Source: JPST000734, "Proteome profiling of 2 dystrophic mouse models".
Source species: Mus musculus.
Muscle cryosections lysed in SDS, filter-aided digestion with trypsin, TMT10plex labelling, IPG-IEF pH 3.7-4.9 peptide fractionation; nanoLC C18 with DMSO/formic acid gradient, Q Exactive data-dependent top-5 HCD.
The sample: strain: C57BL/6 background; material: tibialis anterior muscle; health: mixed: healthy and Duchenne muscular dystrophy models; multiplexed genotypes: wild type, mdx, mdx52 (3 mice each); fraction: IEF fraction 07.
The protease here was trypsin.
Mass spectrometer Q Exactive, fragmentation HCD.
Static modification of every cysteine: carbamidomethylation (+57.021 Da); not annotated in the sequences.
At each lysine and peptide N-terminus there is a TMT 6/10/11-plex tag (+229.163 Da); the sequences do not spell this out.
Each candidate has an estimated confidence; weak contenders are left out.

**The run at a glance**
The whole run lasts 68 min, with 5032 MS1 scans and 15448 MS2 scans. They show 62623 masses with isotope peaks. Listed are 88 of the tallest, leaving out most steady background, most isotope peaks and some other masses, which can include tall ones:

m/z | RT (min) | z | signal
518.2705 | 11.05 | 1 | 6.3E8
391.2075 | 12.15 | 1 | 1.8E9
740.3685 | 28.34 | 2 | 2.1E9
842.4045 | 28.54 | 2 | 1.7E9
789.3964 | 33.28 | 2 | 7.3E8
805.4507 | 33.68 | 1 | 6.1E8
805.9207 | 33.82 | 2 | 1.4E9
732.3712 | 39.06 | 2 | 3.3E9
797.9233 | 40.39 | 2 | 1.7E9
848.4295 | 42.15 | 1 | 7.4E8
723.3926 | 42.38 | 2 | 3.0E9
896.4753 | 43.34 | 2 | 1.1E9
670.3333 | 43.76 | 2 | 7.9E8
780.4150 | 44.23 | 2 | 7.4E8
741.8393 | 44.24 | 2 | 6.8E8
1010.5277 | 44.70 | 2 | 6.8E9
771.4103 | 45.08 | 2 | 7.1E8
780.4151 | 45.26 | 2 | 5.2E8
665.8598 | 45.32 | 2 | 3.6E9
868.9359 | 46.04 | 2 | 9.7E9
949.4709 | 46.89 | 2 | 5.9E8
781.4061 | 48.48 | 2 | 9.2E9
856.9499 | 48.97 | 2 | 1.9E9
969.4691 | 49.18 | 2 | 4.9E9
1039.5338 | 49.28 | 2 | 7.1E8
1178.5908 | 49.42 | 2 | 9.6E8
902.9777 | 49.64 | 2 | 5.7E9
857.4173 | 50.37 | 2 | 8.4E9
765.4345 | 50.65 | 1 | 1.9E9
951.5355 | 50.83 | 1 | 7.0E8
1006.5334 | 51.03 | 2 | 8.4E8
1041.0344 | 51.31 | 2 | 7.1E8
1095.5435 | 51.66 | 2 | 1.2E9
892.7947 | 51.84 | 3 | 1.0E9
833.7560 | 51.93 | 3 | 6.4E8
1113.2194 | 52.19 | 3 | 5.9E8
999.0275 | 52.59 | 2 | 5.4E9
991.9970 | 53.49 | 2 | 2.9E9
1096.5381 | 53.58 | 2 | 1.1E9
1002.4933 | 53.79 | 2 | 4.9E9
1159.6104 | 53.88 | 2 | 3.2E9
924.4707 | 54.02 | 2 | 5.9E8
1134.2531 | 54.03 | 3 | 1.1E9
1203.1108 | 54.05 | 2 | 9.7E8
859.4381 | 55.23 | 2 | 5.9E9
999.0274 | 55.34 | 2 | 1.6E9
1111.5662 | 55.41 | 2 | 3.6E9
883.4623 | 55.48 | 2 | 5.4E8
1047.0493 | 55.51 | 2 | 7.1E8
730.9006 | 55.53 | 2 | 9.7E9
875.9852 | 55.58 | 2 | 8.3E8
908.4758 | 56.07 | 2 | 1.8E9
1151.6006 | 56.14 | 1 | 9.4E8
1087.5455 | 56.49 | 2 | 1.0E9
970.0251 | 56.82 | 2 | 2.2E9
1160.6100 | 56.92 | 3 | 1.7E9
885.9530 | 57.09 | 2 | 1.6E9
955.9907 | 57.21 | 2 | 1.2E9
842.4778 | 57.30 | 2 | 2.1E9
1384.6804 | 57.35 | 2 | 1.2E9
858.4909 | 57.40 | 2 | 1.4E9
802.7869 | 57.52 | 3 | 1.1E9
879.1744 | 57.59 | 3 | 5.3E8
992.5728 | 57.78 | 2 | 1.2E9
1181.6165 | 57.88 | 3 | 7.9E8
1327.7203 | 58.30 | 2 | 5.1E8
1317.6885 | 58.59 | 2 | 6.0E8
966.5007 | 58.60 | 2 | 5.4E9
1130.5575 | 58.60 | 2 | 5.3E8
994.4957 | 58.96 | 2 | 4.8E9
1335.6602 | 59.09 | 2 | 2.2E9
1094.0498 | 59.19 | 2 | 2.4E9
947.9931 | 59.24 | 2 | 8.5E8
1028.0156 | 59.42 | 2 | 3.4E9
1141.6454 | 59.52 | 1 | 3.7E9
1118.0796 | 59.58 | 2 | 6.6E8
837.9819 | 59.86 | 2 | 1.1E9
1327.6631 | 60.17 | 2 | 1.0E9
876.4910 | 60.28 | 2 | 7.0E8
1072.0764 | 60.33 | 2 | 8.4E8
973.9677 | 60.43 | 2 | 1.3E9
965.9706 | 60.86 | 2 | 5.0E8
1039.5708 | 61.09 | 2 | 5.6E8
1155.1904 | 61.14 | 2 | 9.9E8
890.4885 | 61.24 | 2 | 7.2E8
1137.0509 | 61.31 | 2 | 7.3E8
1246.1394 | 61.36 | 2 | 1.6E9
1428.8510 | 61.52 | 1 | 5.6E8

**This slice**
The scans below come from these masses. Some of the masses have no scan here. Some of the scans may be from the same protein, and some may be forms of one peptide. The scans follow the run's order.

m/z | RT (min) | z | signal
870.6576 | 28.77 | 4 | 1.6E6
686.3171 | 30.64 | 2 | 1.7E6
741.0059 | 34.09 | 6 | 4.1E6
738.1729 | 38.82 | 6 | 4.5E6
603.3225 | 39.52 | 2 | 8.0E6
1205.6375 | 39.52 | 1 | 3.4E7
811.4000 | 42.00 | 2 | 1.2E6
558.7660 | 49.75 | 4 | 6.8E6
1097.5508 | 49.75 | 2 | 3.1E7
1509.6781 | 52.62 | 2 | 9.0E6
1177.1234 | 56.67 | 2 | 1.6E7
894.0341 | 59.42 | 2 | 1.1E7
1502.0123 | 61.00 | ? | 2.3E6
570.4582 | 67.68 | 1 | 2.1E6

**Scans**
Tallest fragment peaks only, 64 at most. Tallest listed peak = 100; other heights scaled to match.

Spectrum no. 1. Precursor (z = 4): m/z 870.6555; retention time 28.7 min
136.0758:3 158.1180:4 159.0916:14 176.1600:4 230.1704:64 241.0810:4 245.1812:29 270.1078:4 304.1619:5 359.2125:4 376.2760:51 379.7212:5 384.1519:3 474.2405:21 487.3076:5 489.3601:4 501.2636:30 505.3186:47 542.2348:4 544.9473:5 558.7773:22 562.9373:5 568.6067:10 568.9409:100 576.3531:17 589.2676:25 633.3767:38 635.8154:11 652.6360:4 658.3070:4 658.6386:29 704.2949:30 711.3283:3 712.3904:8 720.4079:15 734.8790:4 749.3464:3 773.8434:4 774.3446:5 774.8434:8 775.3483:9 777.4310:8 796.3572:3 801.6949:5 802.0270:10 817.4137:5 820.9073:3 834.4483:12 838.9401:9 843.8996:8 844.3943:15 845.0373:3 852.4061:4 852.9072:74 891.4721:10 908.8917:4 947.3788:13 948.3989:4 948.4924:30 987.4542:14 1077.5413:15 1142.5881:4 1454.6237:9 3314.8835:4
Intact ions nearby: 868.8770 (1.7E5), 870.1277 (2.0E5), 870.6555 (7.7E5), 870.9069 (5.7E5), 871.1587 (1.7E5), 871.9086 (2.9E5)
Fragment assignments:
376.2760 y1 +K
505.3186 y2 +E
576.3531 y3 +A
633.3767 y4 +G
720.4079 y5 +S
777.4310 y6 +G
834.4483 y7 +G
891.4721 y8 +G
948.4924 y9 +G
1077.5413 y10 +E
359.2125 b1 +E
474.2405 b2 +D
589.2676 b3 +D
704.2949 b4 +D
947.3788 b6 +NE
852.9072 b10²⁺
568.9409 b10³⁺
987.4542 b13²⁺ +PGD
658.6386 b13³⁺
801.6949 b16³⁺ +NWE
487.3076 y2-H2O
843.8996 b10-H2O²⁺
844.3943 b10-NH3²⁺
270.1078 int DPG
384.1519 int PGDN
159.0916 Imm-W
230.1704 tag ion
802.0270 b16³⁺ isotope
Candidates, best first:
#1 EDDDNEKREDPGDNWEEGGGGSGAEK, firm, 99%
Protein: Protein CDV3 (Cdv3, Q4VAA2)

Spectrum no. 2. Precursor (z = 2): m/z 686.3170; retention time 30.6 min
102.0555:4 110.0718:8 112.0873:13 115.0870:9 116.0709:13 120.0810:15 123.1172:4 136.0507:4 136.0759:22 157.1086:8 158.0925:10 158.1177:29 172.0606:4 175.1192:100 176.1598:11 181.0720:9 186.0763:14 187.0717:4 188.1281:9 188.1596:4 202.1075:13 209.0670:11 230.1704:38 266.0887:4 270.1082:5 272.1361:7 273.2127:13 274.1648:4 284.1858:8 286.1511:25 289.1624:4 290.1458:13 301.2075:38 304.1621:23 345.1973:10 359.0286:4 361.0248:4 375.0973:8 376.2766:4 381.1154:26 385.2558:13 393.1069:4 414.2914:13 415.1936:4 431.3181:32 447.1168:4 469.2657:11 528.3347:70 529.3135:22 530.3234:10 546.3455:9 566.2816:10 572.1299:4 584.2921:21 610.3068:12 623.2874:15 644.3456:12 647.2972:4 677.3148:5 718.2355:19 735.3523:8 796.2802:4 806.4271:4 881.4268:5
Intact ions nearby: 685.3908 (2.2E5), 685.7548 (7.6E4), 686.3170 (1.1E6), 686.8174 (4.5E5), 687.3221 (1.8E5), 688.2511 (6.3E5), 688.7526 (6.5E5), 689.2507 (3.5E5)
Fragment assignments: no assignments
Candidates, best first: none found

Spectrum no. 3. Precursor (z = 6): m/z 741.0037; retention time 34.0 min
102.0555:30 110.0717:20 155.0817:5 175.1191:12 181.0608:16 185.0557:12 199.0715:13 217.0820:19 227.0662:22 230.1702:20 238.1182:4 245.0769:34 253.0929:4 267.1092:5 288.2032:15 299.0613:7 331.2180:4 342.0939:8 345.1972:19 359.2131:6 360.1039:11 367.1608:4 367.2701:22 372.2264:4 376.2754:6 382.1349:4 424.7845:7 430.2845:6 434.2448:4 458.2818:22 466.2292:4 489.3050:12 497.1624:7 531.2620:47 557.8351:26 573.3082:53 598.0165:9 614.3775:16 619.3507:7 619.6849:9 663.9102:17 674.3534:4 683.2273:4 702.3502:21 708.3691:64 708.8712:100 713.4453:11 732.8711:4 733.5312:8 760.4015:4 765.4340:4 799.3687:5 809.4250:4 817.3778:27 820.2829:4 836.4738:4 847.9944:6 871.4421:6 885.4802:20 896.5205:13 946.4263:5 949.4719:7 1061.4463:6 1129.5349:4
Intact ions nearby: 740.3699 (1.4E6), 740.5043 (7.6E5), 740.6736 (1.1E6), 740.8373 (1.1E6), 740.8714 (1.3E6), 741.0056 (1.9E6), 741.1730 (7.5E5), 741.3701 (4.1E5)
Fragment assignments:
376.2754 y1 +K
733.5312 y2 +K
367.2701 y2²⁺
424.7845 y3²⁺ +D
489.3050 y4²⁺ +E
557.8351 y5²⁺ +H
372.2264 y5³⁺
614.3775 y6²⁺ +L
663.9102 y7²⁺ +V
713.4453 y8²⁺ +V
619.3507 y12³⁺
345.1972 b1 +D
458.2818 b2 +L
573.3082 b3 +D
702.3502 b4 +E
817.3778 b5 +D
946.4263 b6 +E
1061.4463 b7 +D
799.3687 b5-H2O
430.2845 a2
674.3534 a4
342.0939 int DED-H2O
360.1039 int DED
382.1349 int HED
497.1624 int HEDD
102.0555 Imm-E
110.0717 Imm-H
230.1702 tag ion
619.6849 y12³⁺ isotope
Candidates, best first:
#1 DLDEDEDEDEDDVGEHEDDHP(+15.99)GMEVVLHEDKK selected as M+3, fair, 70%
#2 DLDEDEDEDEDDVGEHEDDHPGM(+15.99)EVVLHEDKK selected as M+3, speculative, 25%
Protein: 116 kDa U5 small nuclear ribonucleoprotein component (Eftud2, O08810)

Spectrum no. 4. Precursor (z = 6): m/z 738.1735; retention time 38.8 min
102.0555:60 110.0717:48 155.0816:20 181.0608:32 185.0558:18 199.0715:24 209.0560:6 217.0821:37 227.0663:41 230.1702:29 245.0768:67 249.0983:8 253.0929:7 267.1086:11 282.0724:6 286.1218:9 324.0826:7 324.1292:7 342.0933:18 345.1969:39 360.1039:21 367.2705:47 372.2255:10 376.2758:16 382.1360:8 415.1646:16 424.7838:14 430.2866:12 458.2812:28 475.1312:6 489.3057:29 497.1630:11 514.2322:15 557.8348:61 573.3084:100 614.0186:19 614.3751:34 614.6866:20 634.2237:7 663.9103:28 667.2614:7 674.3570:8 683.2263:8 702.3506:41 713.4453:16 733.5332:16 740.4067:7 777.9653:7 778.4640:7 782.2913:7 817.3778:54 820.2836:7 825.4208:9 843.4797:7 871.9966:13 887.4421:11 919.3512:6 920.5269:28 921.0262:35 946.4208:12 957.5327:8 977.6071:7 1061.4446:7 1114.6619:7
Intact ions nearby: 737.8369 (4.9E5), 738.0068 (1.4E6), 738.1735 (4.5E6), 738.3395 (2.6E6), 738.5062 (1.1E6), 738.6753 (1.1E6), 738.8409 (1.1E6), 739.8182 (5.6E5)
Fragment assignments:
376.2758 y1 +K
733.5332 y2 +K
367.2705 y2²⁺
424.7838 y3²⁺ +D
977.6071 y4 +E
489.3057 y4²⁺
1114.6619 y5 +H
557.8348 y5²⁺
372.2255 y5³⁺
614.3751 y6²⁺ +L
663.9103 y7²⁺ +V
713.4453 y8²⁺ +V
777.9653 y9²⁺ +E
843.4797 y10²⁺ +M
871.9966 y11²⁺ +G
920.5269 y12²⁺ +P
614.0186 y12³⁺
345.1969 b1 +D
458.2812 b2 +L
573.3084 b3 +D
702.3506 b4 +E
817.3778 b5 +D
946.4208 b6 +E
1061.4446 b7 +D
430.2866 a2
674.3570 a4
155.0816 int PG
217.0821 int DE-CO
227.0663 int DE-H2O
245.0768 int DE
249.0983 int EH-H2O
253.0929 int DH
267.1086 int EH
286.1218 int PGM
324.1292 int GEH
342.0933 int DED-H2O
360.1039 int DED
382.1360 int HED
415.1646 int PGME
475.1312 int DEDD
497.1630 int HEDD
514.2322 int PGMEV
102.0555 Imm-E
110.0717 Imm-H
230.1702 tag ion
778.4640 y9²⁺ isotope
921.0262 y12²⁺ isotope
Candidates, best first:
#1 DLDEDEDEDEDDVGEHEDDHPGMEVVLHEDKK selected as M+2, firm, 99%
Protein: 116 kDa U5 small nuclear ribonucleoprotein component (Eftud2, O08810)

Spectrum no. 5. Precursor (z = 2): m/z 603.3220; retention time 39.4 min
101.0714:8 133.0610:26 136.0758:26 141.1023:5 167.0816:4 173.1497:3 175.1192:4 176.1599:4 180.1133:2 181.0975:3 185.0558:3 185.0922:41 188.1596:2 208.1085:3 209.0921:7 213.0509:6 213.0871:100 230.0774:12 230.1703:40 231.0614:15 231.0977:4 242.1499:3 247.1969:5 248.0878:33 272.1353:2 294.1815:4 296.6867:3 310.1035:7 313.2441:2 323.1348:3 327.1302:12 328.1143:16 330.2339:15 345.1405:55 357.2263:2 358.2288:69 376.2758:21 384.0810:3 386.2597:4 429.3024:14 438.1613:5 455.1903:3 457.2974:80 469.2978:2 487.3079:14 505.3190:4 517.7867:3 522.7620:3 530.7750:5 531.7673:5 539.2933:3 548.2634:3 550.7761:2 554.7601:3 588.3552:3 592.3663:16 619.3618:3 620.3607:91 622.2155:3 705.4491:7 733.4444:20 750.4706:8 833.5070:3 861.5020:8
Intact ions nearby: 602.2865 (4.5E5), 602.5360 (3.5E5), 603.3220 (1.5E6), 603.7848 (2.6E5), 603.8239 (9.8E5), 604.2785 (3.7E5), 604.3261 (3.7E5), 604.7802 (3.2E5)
Fragment assignments:
133.0610 y1 +N
248.0878 y2 +D
345.1405 y3 +P
358.2288 b1 +Q
457.2974 b2 +V
620.3607 b3 +Y
733.4444 b4 +I
861.5020 b5 +Q
230.0774 y2-H2O
231.0614 y2-NH3
327.1302 y3-H2O
328.1143 y3-NH3
455.1903 y4-H2O
330.2339 a1
429.3024 a2
592.3663 a3
705.4491 a4
833.5070 a5
185.0922 int PD-CO
213.0871 int PD
242.1499 int IQ
101.0714 Imm-Q
136.0758 Imm-Y
230.1703 tag ion
Candidates, best first:
#1 QVYIQPDN, firm, 99%
Protein: F-actin-capping protein subunit beta (Capzb, P47757)

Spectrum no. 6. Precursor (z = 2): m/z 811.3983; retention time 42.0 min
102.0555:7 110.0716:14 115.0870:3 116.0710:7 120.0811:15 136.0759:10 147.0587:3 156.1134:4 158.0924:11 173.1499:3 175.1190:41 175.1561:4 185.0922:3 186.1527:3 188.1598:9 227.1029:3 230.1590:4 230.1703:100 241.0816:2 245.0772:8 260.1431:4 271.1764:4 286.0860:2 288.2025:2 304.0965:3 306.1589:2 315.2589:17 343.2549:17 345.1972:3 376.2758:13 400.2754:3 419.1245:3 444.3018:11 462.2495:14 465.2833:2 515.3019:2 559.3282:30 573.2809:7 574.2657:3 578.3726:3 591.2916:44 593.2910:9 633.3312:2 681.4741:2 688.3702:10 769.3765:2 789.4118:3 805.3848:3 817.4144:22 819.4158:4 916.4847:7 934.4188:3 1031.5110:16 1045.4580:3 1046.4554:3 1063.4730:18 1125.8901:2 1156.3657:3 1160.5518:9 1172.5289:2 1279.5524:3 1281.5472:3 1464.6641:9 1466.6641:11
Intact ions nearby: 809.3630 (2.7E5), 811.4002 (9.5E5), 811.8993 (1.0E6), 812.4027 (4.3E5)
Fragment assignments:
175.1190 y1 +R
805.3848 y7
934.4188 y8 +E
559.3282 b3 +ELS
688.3702 b4 +E
817.4144 b5 +E
1063.4730 b7 +DM
158.0924 y1-NH3
1046.4554 y9-NH3
1045.4580 b7-H2O
444.3018 a2
102.0555 Imm-E
230.1703 tag ion
Candidates, best first:
#1 ELSEEDMDAVVR, fair, 75%
#2 LESEEDMDAVVR, speculative, 15%
Protein: Sulfotransferase (Sult3a2, G5E904), if the peptide is right

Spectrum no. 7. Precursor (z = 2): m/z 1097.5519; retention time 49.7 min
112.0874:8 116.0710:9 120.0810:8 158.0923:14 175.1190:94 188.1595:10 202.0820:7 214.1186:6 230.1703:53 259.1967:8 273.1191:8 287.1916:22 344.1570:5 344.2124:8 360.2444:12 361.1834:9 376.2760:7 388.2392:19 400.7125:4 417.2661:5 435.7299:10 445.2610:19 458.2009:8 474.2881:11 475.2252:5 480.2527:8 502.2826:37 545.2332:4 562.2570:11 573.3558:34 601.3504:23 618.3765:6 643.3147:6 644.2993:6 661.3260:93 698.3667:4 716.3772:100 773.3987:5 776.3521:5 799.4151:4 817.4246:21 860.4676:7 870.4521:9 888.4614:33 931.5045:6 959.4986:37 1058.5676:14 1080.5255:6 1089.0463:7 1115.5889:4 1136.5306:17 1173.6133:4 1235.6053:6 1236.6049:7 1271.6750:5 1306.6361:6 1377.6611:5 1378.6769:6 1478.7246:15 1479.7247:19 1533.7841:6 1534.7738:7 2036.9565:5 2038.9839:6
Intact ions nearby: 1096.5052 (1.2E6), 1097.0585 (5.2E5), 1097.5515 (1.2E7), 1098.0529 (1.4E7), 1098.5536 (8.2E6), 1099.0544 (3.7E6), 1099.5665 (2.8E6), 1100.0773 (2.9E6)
Fragment assignments:
175.1190 y1 +R
361.1834 y3 +AD
475.2252 y4 +N
562.2570 y5 +S
661.3260 y6 +V
776.3521 y7 +D
1136.5306 y11
1235.6053 y12 +V
1306.6361 y13 +A
1478.7246 y15 +TA
287.1916 b1 +G
388.2392 b2 +T
445.2610 b3 +G
502.2826 b4 +G
601.3504 b5 +V
716.3772 b6 +D
817.4246 b7 +T
888.4614 b8 +A
959.4986 b9 +A
1058.5676 b10 +V
1115.5889 b11 +G
1271.6750 b13 +GV
1533.7841 b15 +FD
158.0923 y1-NH3
273.1191 y2-NH3
344.1570 y3-NH3
458.2009 y4-NH3
545.2332 y5-NH3
643.3147 y6-H2O
644.2993 y6-NH3
698.3667 b6-H2O
799.4151 b7-H2O
870.4521 b8-H2O
259.1967 a1
360.2444 a2
417.2661 a3
474.2881 a4
573.3558 a5
860.4676 a8
931.5045 a9
1089.0463 prec-NH3²⁺
202.0820 int SN
214.1186 int GGV
112.0874 Imm-R-NH3
120.0810 Imm-F
230.1703 tag ion
1236.6049 y12 isotope
1479.7247 y15 isotope
Candidates, best first:
#1 GTGGVDTAAVGGVFDVSNADR, firm, 99%
Protein: Creatine kinase B-type (Ckb, Q04447)

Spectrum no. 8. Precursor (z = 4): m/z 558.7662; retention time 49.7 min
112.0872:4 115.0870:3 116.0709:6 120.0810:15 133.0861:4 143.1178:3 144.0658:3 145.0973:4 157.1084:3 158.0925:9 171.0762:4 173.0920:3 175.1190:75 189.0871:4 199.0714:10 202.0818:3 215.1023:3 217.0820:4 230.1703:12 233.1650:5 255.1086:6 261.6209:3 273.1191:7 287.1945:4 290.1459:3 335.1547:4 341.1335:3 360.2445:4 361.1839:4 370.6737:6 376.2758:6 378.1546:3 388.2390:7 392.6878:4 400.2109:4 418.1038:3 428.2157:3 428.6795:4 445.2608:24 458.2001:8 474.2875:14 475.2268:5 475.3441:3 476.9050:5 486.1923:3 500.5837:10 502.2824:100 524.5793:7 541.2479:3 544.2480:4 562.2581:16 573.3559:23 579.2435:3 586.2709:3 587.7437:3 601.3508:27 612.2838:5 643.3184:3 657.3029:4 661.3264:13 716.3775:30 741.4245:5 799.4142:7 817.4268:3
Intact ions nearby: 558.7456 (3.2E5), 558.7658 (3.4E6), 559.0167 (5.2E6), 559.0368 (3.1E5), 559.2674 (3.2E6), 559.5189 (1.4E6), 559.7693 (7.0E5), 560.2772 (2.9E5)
Relative to scan 7, this peptide measures about 37.95 Da heavier. Shared peaks include scan 7's b5, b6, b7, y1, y3, y4, y5 and y6.
Fragment assignments:
175.1190 y1 +R
290.1459 y2 +D
361.1839 y3 +A
475.2268 y4 +N
562.2581 y5 +S
661.3264 y6 +V
587.7437 y11²⁺
287.1945 b1 +G
388.2390 b2 +T
445.2608 b3 +G
502.2824 b4 +G
601.3508 b5 +V
716.3775 b6 +D
817.4268 b7 +T
157.1084 y1-H2O
158.0925 y1-NH3
273.1191 y2-NH3
458.2001 y4-NH3
544.2480 y5-H2O
643.3184 y6-H2O
799.4142 b7-H2O
360.2445 a2
474.2875 a4
573.3559 a5
145.0973 int TA-CO
173.0920 int TA
189.0871 int DT-CO
199.0714 int DT-H2O
202.0818 int SN
215.1023 int VD
217.0820 int DT
112.0872 Imm-R-NH3
120.0810 Imm-F
230.1703 tag ion
Candidates, best first:
#1 GTGGVDTAAVGGVFDVSNADR with a calcium ion in place of two protons (+37.947 Da); the site is not settled, good, 90%
Protein: Creatine kinase B-type (Ckb, Q04447)

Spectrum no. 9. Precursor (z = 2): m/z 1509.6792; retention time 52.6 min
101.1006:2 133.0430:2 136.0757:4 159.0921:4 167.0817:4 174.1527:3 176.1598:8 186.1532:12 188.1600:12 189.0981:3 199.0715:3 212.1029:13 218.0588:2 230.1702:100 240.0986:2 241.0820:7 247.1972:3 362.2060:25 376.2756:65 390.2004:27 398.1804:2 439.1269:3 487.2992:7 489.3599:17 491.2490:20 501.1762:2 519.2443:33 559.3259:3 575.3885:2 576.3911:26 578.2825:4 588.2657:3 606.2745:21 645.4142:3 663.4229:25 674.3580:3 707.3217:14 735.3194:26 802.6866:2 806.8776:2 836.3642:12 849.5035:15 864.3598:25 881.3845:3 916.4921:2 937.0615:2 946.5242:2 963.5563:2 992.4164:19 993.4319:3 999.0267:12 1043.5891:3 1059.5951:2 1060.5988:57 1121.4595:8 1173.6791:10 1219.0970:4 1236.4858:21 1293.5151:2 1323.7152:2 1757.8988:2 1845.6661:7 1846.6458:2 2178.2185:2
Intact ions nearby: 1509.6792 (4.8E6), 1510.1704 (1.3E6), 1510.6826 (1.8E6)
Fragment assignments:
376.2756 y1 +K
489.3599 y2 +L
576.3911 y3 +S
663.4229 y4 +S
849.5035 y5 +W
1060.5988 y7 +PN
1173.6791 y8 +I
390.2004 b1 +C
519.2443 b2 +E
606.2745 b3 +S
735.3194 b4 +E
864.3598 b5 +E
992.4164 b6 +Q
1121.4595 b7 +E
1236.4858 b8 +D
1293.5151 b9 +G
1845.6661 b14
645.4142 y4-H2O
946.5242 y6-NH3
588.2657 b3-H2O
362.2060 a1
491.2490 a2
578.2825 a3
707.3217 a4
836.3642 a5
212.1029 int PN
218.0588 int GC
398.1804 int PNW
439.1269 int CYD
133.0430 Imm-C(cam)
136.0757 Imm-Y
159.0921 Imm-W
230.1702 tag ion
Candidates, best first:
#1 CESEEQEDGGGCYDIPNWSSLK, firm, 99%
Protein: Glycogen debranching enzyme (Agl, F8VPN4)

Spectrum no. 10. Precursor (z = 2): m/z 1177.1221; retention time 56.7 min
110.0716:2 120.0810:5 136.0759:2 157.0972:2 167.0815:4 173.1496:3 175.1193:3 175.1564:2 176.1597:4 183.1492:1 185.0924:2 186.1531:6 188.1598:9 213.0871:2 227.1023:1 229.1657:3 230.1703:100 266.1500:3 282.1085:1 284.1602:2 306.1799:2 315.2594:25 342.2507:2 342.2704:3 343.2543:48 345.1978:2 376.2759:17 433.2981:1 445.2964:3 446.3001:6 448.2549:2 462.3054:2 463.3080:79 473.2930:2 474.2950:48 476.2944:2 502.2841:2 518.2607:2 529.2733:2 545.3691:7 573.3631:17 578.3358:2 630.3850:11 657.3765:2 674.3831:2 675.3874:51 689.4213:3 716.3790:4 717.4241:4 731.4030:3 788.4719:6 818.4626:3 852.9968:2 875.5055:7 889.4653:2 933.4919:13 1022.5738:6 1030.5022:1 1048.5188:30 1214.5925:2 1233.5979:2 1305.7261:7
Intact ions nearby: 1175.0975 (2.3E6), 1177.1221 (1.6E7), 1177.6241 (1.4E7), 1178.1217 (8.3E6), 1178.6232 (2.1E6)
Fragment assignments:
376.2759 y1 +K
463.3080 y2 +S
578.3358 y3 +D
675.3874 y4 +P
788.4719 y5 +L
875.5055 y6 +S
1022.5738 y7 +F
1305.7261 y10 +PSV
343.2543 b1 +I
474.2950 b2 +M
573.3631 b3 +V
630.3850 b4 +G
717.4241 b5 +S
818.4626 b6 +T
933.4919 b7 +D
1048.5188 b8 +D
445.2964 y2-H2O
657.3765 y4-H2O
1030.5022 b8-H2O
1214.5925 b10-H2O
315.2594 a1
446.3001 a2
545.3691 a3
689.4213 a5
157.0972 int VG
167.0815 int PS-H2O
185.0924 int PS
213.0871 int DP
266.1500 int PSV-H2O
284.1602 int PSV
518.2607 int PSVFS
120.0810 Imm-F
230.1703 tag ion
Candidates, best first:
#1 IMVGSTDDPSVFSLPDSK, firm, 99%
Protein: 5'-AMP-activated protein kinase subunit beta-2 (Prkab2, Q6PAM0)

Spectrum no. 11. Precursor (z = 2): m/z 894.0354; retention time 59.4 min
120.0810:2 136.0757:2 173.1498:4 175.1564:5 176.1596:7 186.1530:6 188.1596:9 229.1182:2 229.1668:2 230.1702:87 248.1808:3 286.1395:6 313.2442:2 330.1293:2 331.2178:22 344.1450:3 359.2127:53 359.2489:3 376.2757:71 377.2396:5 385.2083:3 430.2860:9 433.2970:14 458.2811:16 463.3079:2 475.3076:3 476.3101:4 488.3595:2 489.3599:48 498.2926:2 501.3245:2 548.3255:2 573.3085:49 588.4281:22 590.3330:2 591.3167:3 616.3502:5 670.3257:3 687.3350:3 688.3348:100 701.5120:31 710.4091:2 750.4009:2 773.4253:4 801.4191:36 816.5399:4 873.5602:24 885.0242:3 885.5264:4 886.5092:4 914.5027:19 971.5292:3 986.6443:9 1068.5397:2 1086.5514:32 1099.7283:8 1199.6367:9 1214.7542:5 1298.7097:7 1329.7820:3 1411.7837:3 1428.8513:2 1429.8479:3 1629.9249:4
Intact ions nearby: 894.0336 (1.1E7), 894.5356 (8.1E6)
Fragment assignments:
376.2757 y1 +K
489.3599 y2 +L
588.4281 y3 +V
701.5120 y4 +I
816.5399 y5 +D
873.5602 y6 +G
986.6443 y7 +I
1099.7283 y8 +L
1214.7542 y9 +D
1329.7820 y10 +D
1428.8513 y11 +V
359.2127 b1 +E
458.2811 b2 +V
573.3085 b3 +D
688.3348 b4 +D
801.4191 b5 +L
914.5027 b6 +I
971.5292 b7 +G
1086.5514 b8 +D
1199.6367 b9 +I
1298.7097 b10 +V
1411.7837 b11 +L
359.2489 y1-NH3
670.3257 b4-H2O
1068.5397 b8-H2O
331.2178 a1
430.2860 a2
773.4253 a5
886.5092 a6
885.0242 prec-H2O²⁺
885.5264 prec-NH3²⁺
229.1182 int DL
286.1395 int IGD
330.1293 int VDD
344.1450 int DDL
385.2083 int GDIV
230.1702 tag ion
1429.8479 y11 isotope
Candidates, best first:
#1 EVDDLIGDIVLK, firm, 99%
Protein: Bis(5'-adenosyl)-triphosphatase enpp4 (Enpp4, Q8BTJ4)

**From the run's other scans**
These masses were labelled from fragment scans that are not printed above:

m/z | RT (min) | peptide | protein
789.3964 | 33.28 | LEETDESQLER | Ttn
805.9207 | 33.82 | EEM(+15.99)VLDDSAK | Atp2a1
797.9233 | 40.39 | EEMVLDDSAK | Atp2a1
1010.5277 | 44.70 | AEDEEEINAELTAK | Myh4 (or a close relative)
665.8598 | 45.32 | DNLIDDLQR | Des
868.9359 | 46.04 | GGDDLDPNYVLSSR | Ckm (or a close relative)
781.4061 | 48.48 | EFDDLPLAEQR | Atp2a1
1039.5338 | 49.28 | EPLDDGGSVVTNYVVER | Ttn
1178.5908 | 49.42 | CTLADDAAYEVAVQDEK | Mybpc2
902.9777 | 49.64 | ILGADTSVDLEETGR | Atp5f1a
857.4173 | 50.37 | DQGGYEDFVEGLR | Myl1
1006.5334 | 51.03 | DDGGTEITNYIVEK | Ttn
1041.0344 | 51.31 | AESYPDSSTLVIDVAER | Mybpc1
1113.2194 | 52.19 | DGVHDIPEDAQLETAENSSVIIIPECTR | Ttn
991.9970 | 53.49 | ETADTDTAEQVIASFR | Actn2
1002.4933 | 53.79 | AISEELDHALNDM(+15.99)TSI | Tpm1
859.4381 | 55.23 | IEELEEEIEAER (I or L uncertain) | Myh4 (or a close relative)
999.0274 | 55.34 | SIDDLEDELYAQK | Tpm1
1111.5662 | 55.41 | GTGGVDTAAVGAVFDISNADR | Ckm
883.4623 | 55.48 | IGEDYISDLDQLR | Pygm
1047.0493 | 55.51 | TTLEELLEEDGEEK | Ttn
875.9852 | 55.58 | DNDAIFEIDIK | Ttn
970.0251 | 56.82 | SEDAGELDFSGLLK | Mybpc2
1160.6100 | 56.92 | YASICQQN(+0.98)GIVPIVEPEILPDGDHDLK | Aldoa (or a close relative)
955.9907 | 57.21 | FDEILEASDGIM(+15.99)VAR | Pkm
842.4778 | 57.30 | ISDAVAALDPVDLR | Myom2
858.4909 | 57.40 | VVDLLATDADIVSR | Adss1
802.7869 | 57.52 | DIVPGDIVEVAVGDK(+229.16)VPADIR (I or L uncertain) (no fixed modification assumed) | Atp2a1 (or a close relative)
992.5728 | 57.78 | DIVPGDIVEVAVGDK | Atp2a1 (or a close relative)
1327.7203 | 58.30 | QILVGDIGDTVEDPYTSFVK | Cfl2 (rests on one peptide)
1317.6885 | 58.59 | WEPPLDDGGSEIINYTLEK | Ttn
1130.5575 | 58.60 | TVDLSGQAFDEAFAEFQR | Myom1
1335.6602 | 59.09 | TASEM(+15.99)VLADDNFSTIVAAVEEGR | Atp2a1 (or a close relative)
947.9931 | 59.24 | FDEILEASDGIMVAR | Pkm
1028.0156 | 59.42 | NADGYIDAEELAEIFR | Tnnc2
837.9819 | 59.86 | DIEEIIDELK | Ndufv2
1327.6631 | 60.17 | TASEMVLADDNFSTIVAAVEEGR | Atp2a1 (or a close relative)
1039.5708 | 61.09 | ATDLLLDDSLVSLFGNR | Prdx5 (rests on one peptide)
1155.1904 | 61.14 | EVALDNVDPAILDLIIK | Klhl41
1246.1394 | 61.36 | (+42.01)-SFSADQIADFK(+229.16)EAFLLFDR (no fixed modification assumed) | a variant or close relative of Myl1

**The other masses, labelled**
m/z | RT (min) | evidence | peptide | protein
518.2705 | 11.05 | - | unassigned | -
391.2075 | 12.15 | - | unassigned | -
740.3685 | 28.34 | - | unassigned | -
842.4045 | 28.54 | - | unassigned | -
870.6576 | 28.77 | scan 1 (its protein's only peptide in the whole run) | EDDDNEKREDPGDNWEEGGGGSGAEK | Cdv3 (rests on one peptide)
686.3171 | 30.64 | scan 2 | unassigned | -
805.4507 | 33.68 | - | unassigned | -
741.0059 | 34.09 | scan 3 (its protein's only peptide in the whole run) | DLDEDEDEDEDDVGEHEDDHP(+15.99)GMEVVLHEDKK selected as M+3 (site uncertain) | Eftud2 (rests on one peptide)
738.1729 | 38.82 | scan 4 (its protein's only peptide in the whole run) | DLDEDEDEDEDDVGEHEDDHPGMEVVLHEDKK selected as M+2 | Eftud2 (rests on one peptide)
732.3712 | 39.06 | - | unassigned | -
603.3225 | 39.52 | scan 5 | QVYIQPDN | Capzb
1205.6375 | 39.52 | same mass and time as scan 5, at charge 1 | QVYIQPDN | Capzb
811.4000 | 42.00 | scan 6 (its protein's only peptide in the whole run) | ELSEEDMDAVVR (uncertain) | Sult3a2, if the peptide is right (rests on one peptide)
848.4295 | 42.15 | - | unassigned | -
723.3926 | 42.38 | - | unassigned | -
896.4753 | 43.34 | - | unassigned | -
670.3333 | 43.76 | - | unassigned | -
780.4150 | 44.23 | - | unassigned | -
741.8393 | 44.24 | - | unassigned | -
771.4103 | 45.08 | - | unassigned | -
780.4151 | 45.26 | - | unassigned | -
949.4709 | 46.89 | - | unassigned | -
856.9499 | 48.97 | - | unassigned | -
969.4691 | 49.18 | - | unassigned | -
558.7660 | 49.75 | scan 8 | GTGGVDTAAVGGVFDVSNADR plus a calcium ion in place of two protons (+37.947 Da), site not determined | Ckb
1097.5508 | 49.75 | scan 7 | GTGGVDTAAVGGVFDVSNADR | Ckb
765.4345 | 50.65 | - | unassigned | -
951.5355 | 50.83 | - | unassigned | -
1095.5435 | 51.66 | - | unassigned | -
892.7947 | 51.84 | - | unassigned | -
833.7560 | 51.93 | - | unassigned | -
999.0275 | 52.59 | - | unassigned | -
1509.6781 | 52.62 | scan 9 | CESEEQEDGGGCYDIPNWSSLK | Agl
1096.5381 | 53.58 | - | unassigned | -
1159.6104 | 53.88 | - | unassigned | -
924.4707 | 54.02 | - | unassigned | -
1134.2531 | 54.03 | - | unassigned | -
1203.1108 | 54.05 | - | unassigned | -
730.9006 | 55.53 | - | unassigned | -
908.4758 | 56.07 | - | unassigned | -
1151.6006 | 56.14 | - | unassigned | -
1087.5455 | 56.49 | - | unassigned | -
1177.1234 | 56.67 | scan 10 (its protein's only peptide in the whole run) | IMVGSTDDPSVFSLPDSK | Prkab2 (rests on one peptide)
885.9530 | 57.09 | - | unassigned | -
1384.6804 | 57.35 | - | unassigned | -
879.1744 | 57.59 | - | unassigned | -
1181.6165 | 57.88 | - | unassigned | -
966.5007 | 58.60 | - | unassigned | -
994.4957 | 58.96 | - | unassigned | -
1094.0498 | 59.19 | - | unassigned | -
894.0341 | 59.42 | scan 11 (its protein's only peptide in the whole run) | EVDDLIGDIVLK | Enpp4 (rests on one peptide)
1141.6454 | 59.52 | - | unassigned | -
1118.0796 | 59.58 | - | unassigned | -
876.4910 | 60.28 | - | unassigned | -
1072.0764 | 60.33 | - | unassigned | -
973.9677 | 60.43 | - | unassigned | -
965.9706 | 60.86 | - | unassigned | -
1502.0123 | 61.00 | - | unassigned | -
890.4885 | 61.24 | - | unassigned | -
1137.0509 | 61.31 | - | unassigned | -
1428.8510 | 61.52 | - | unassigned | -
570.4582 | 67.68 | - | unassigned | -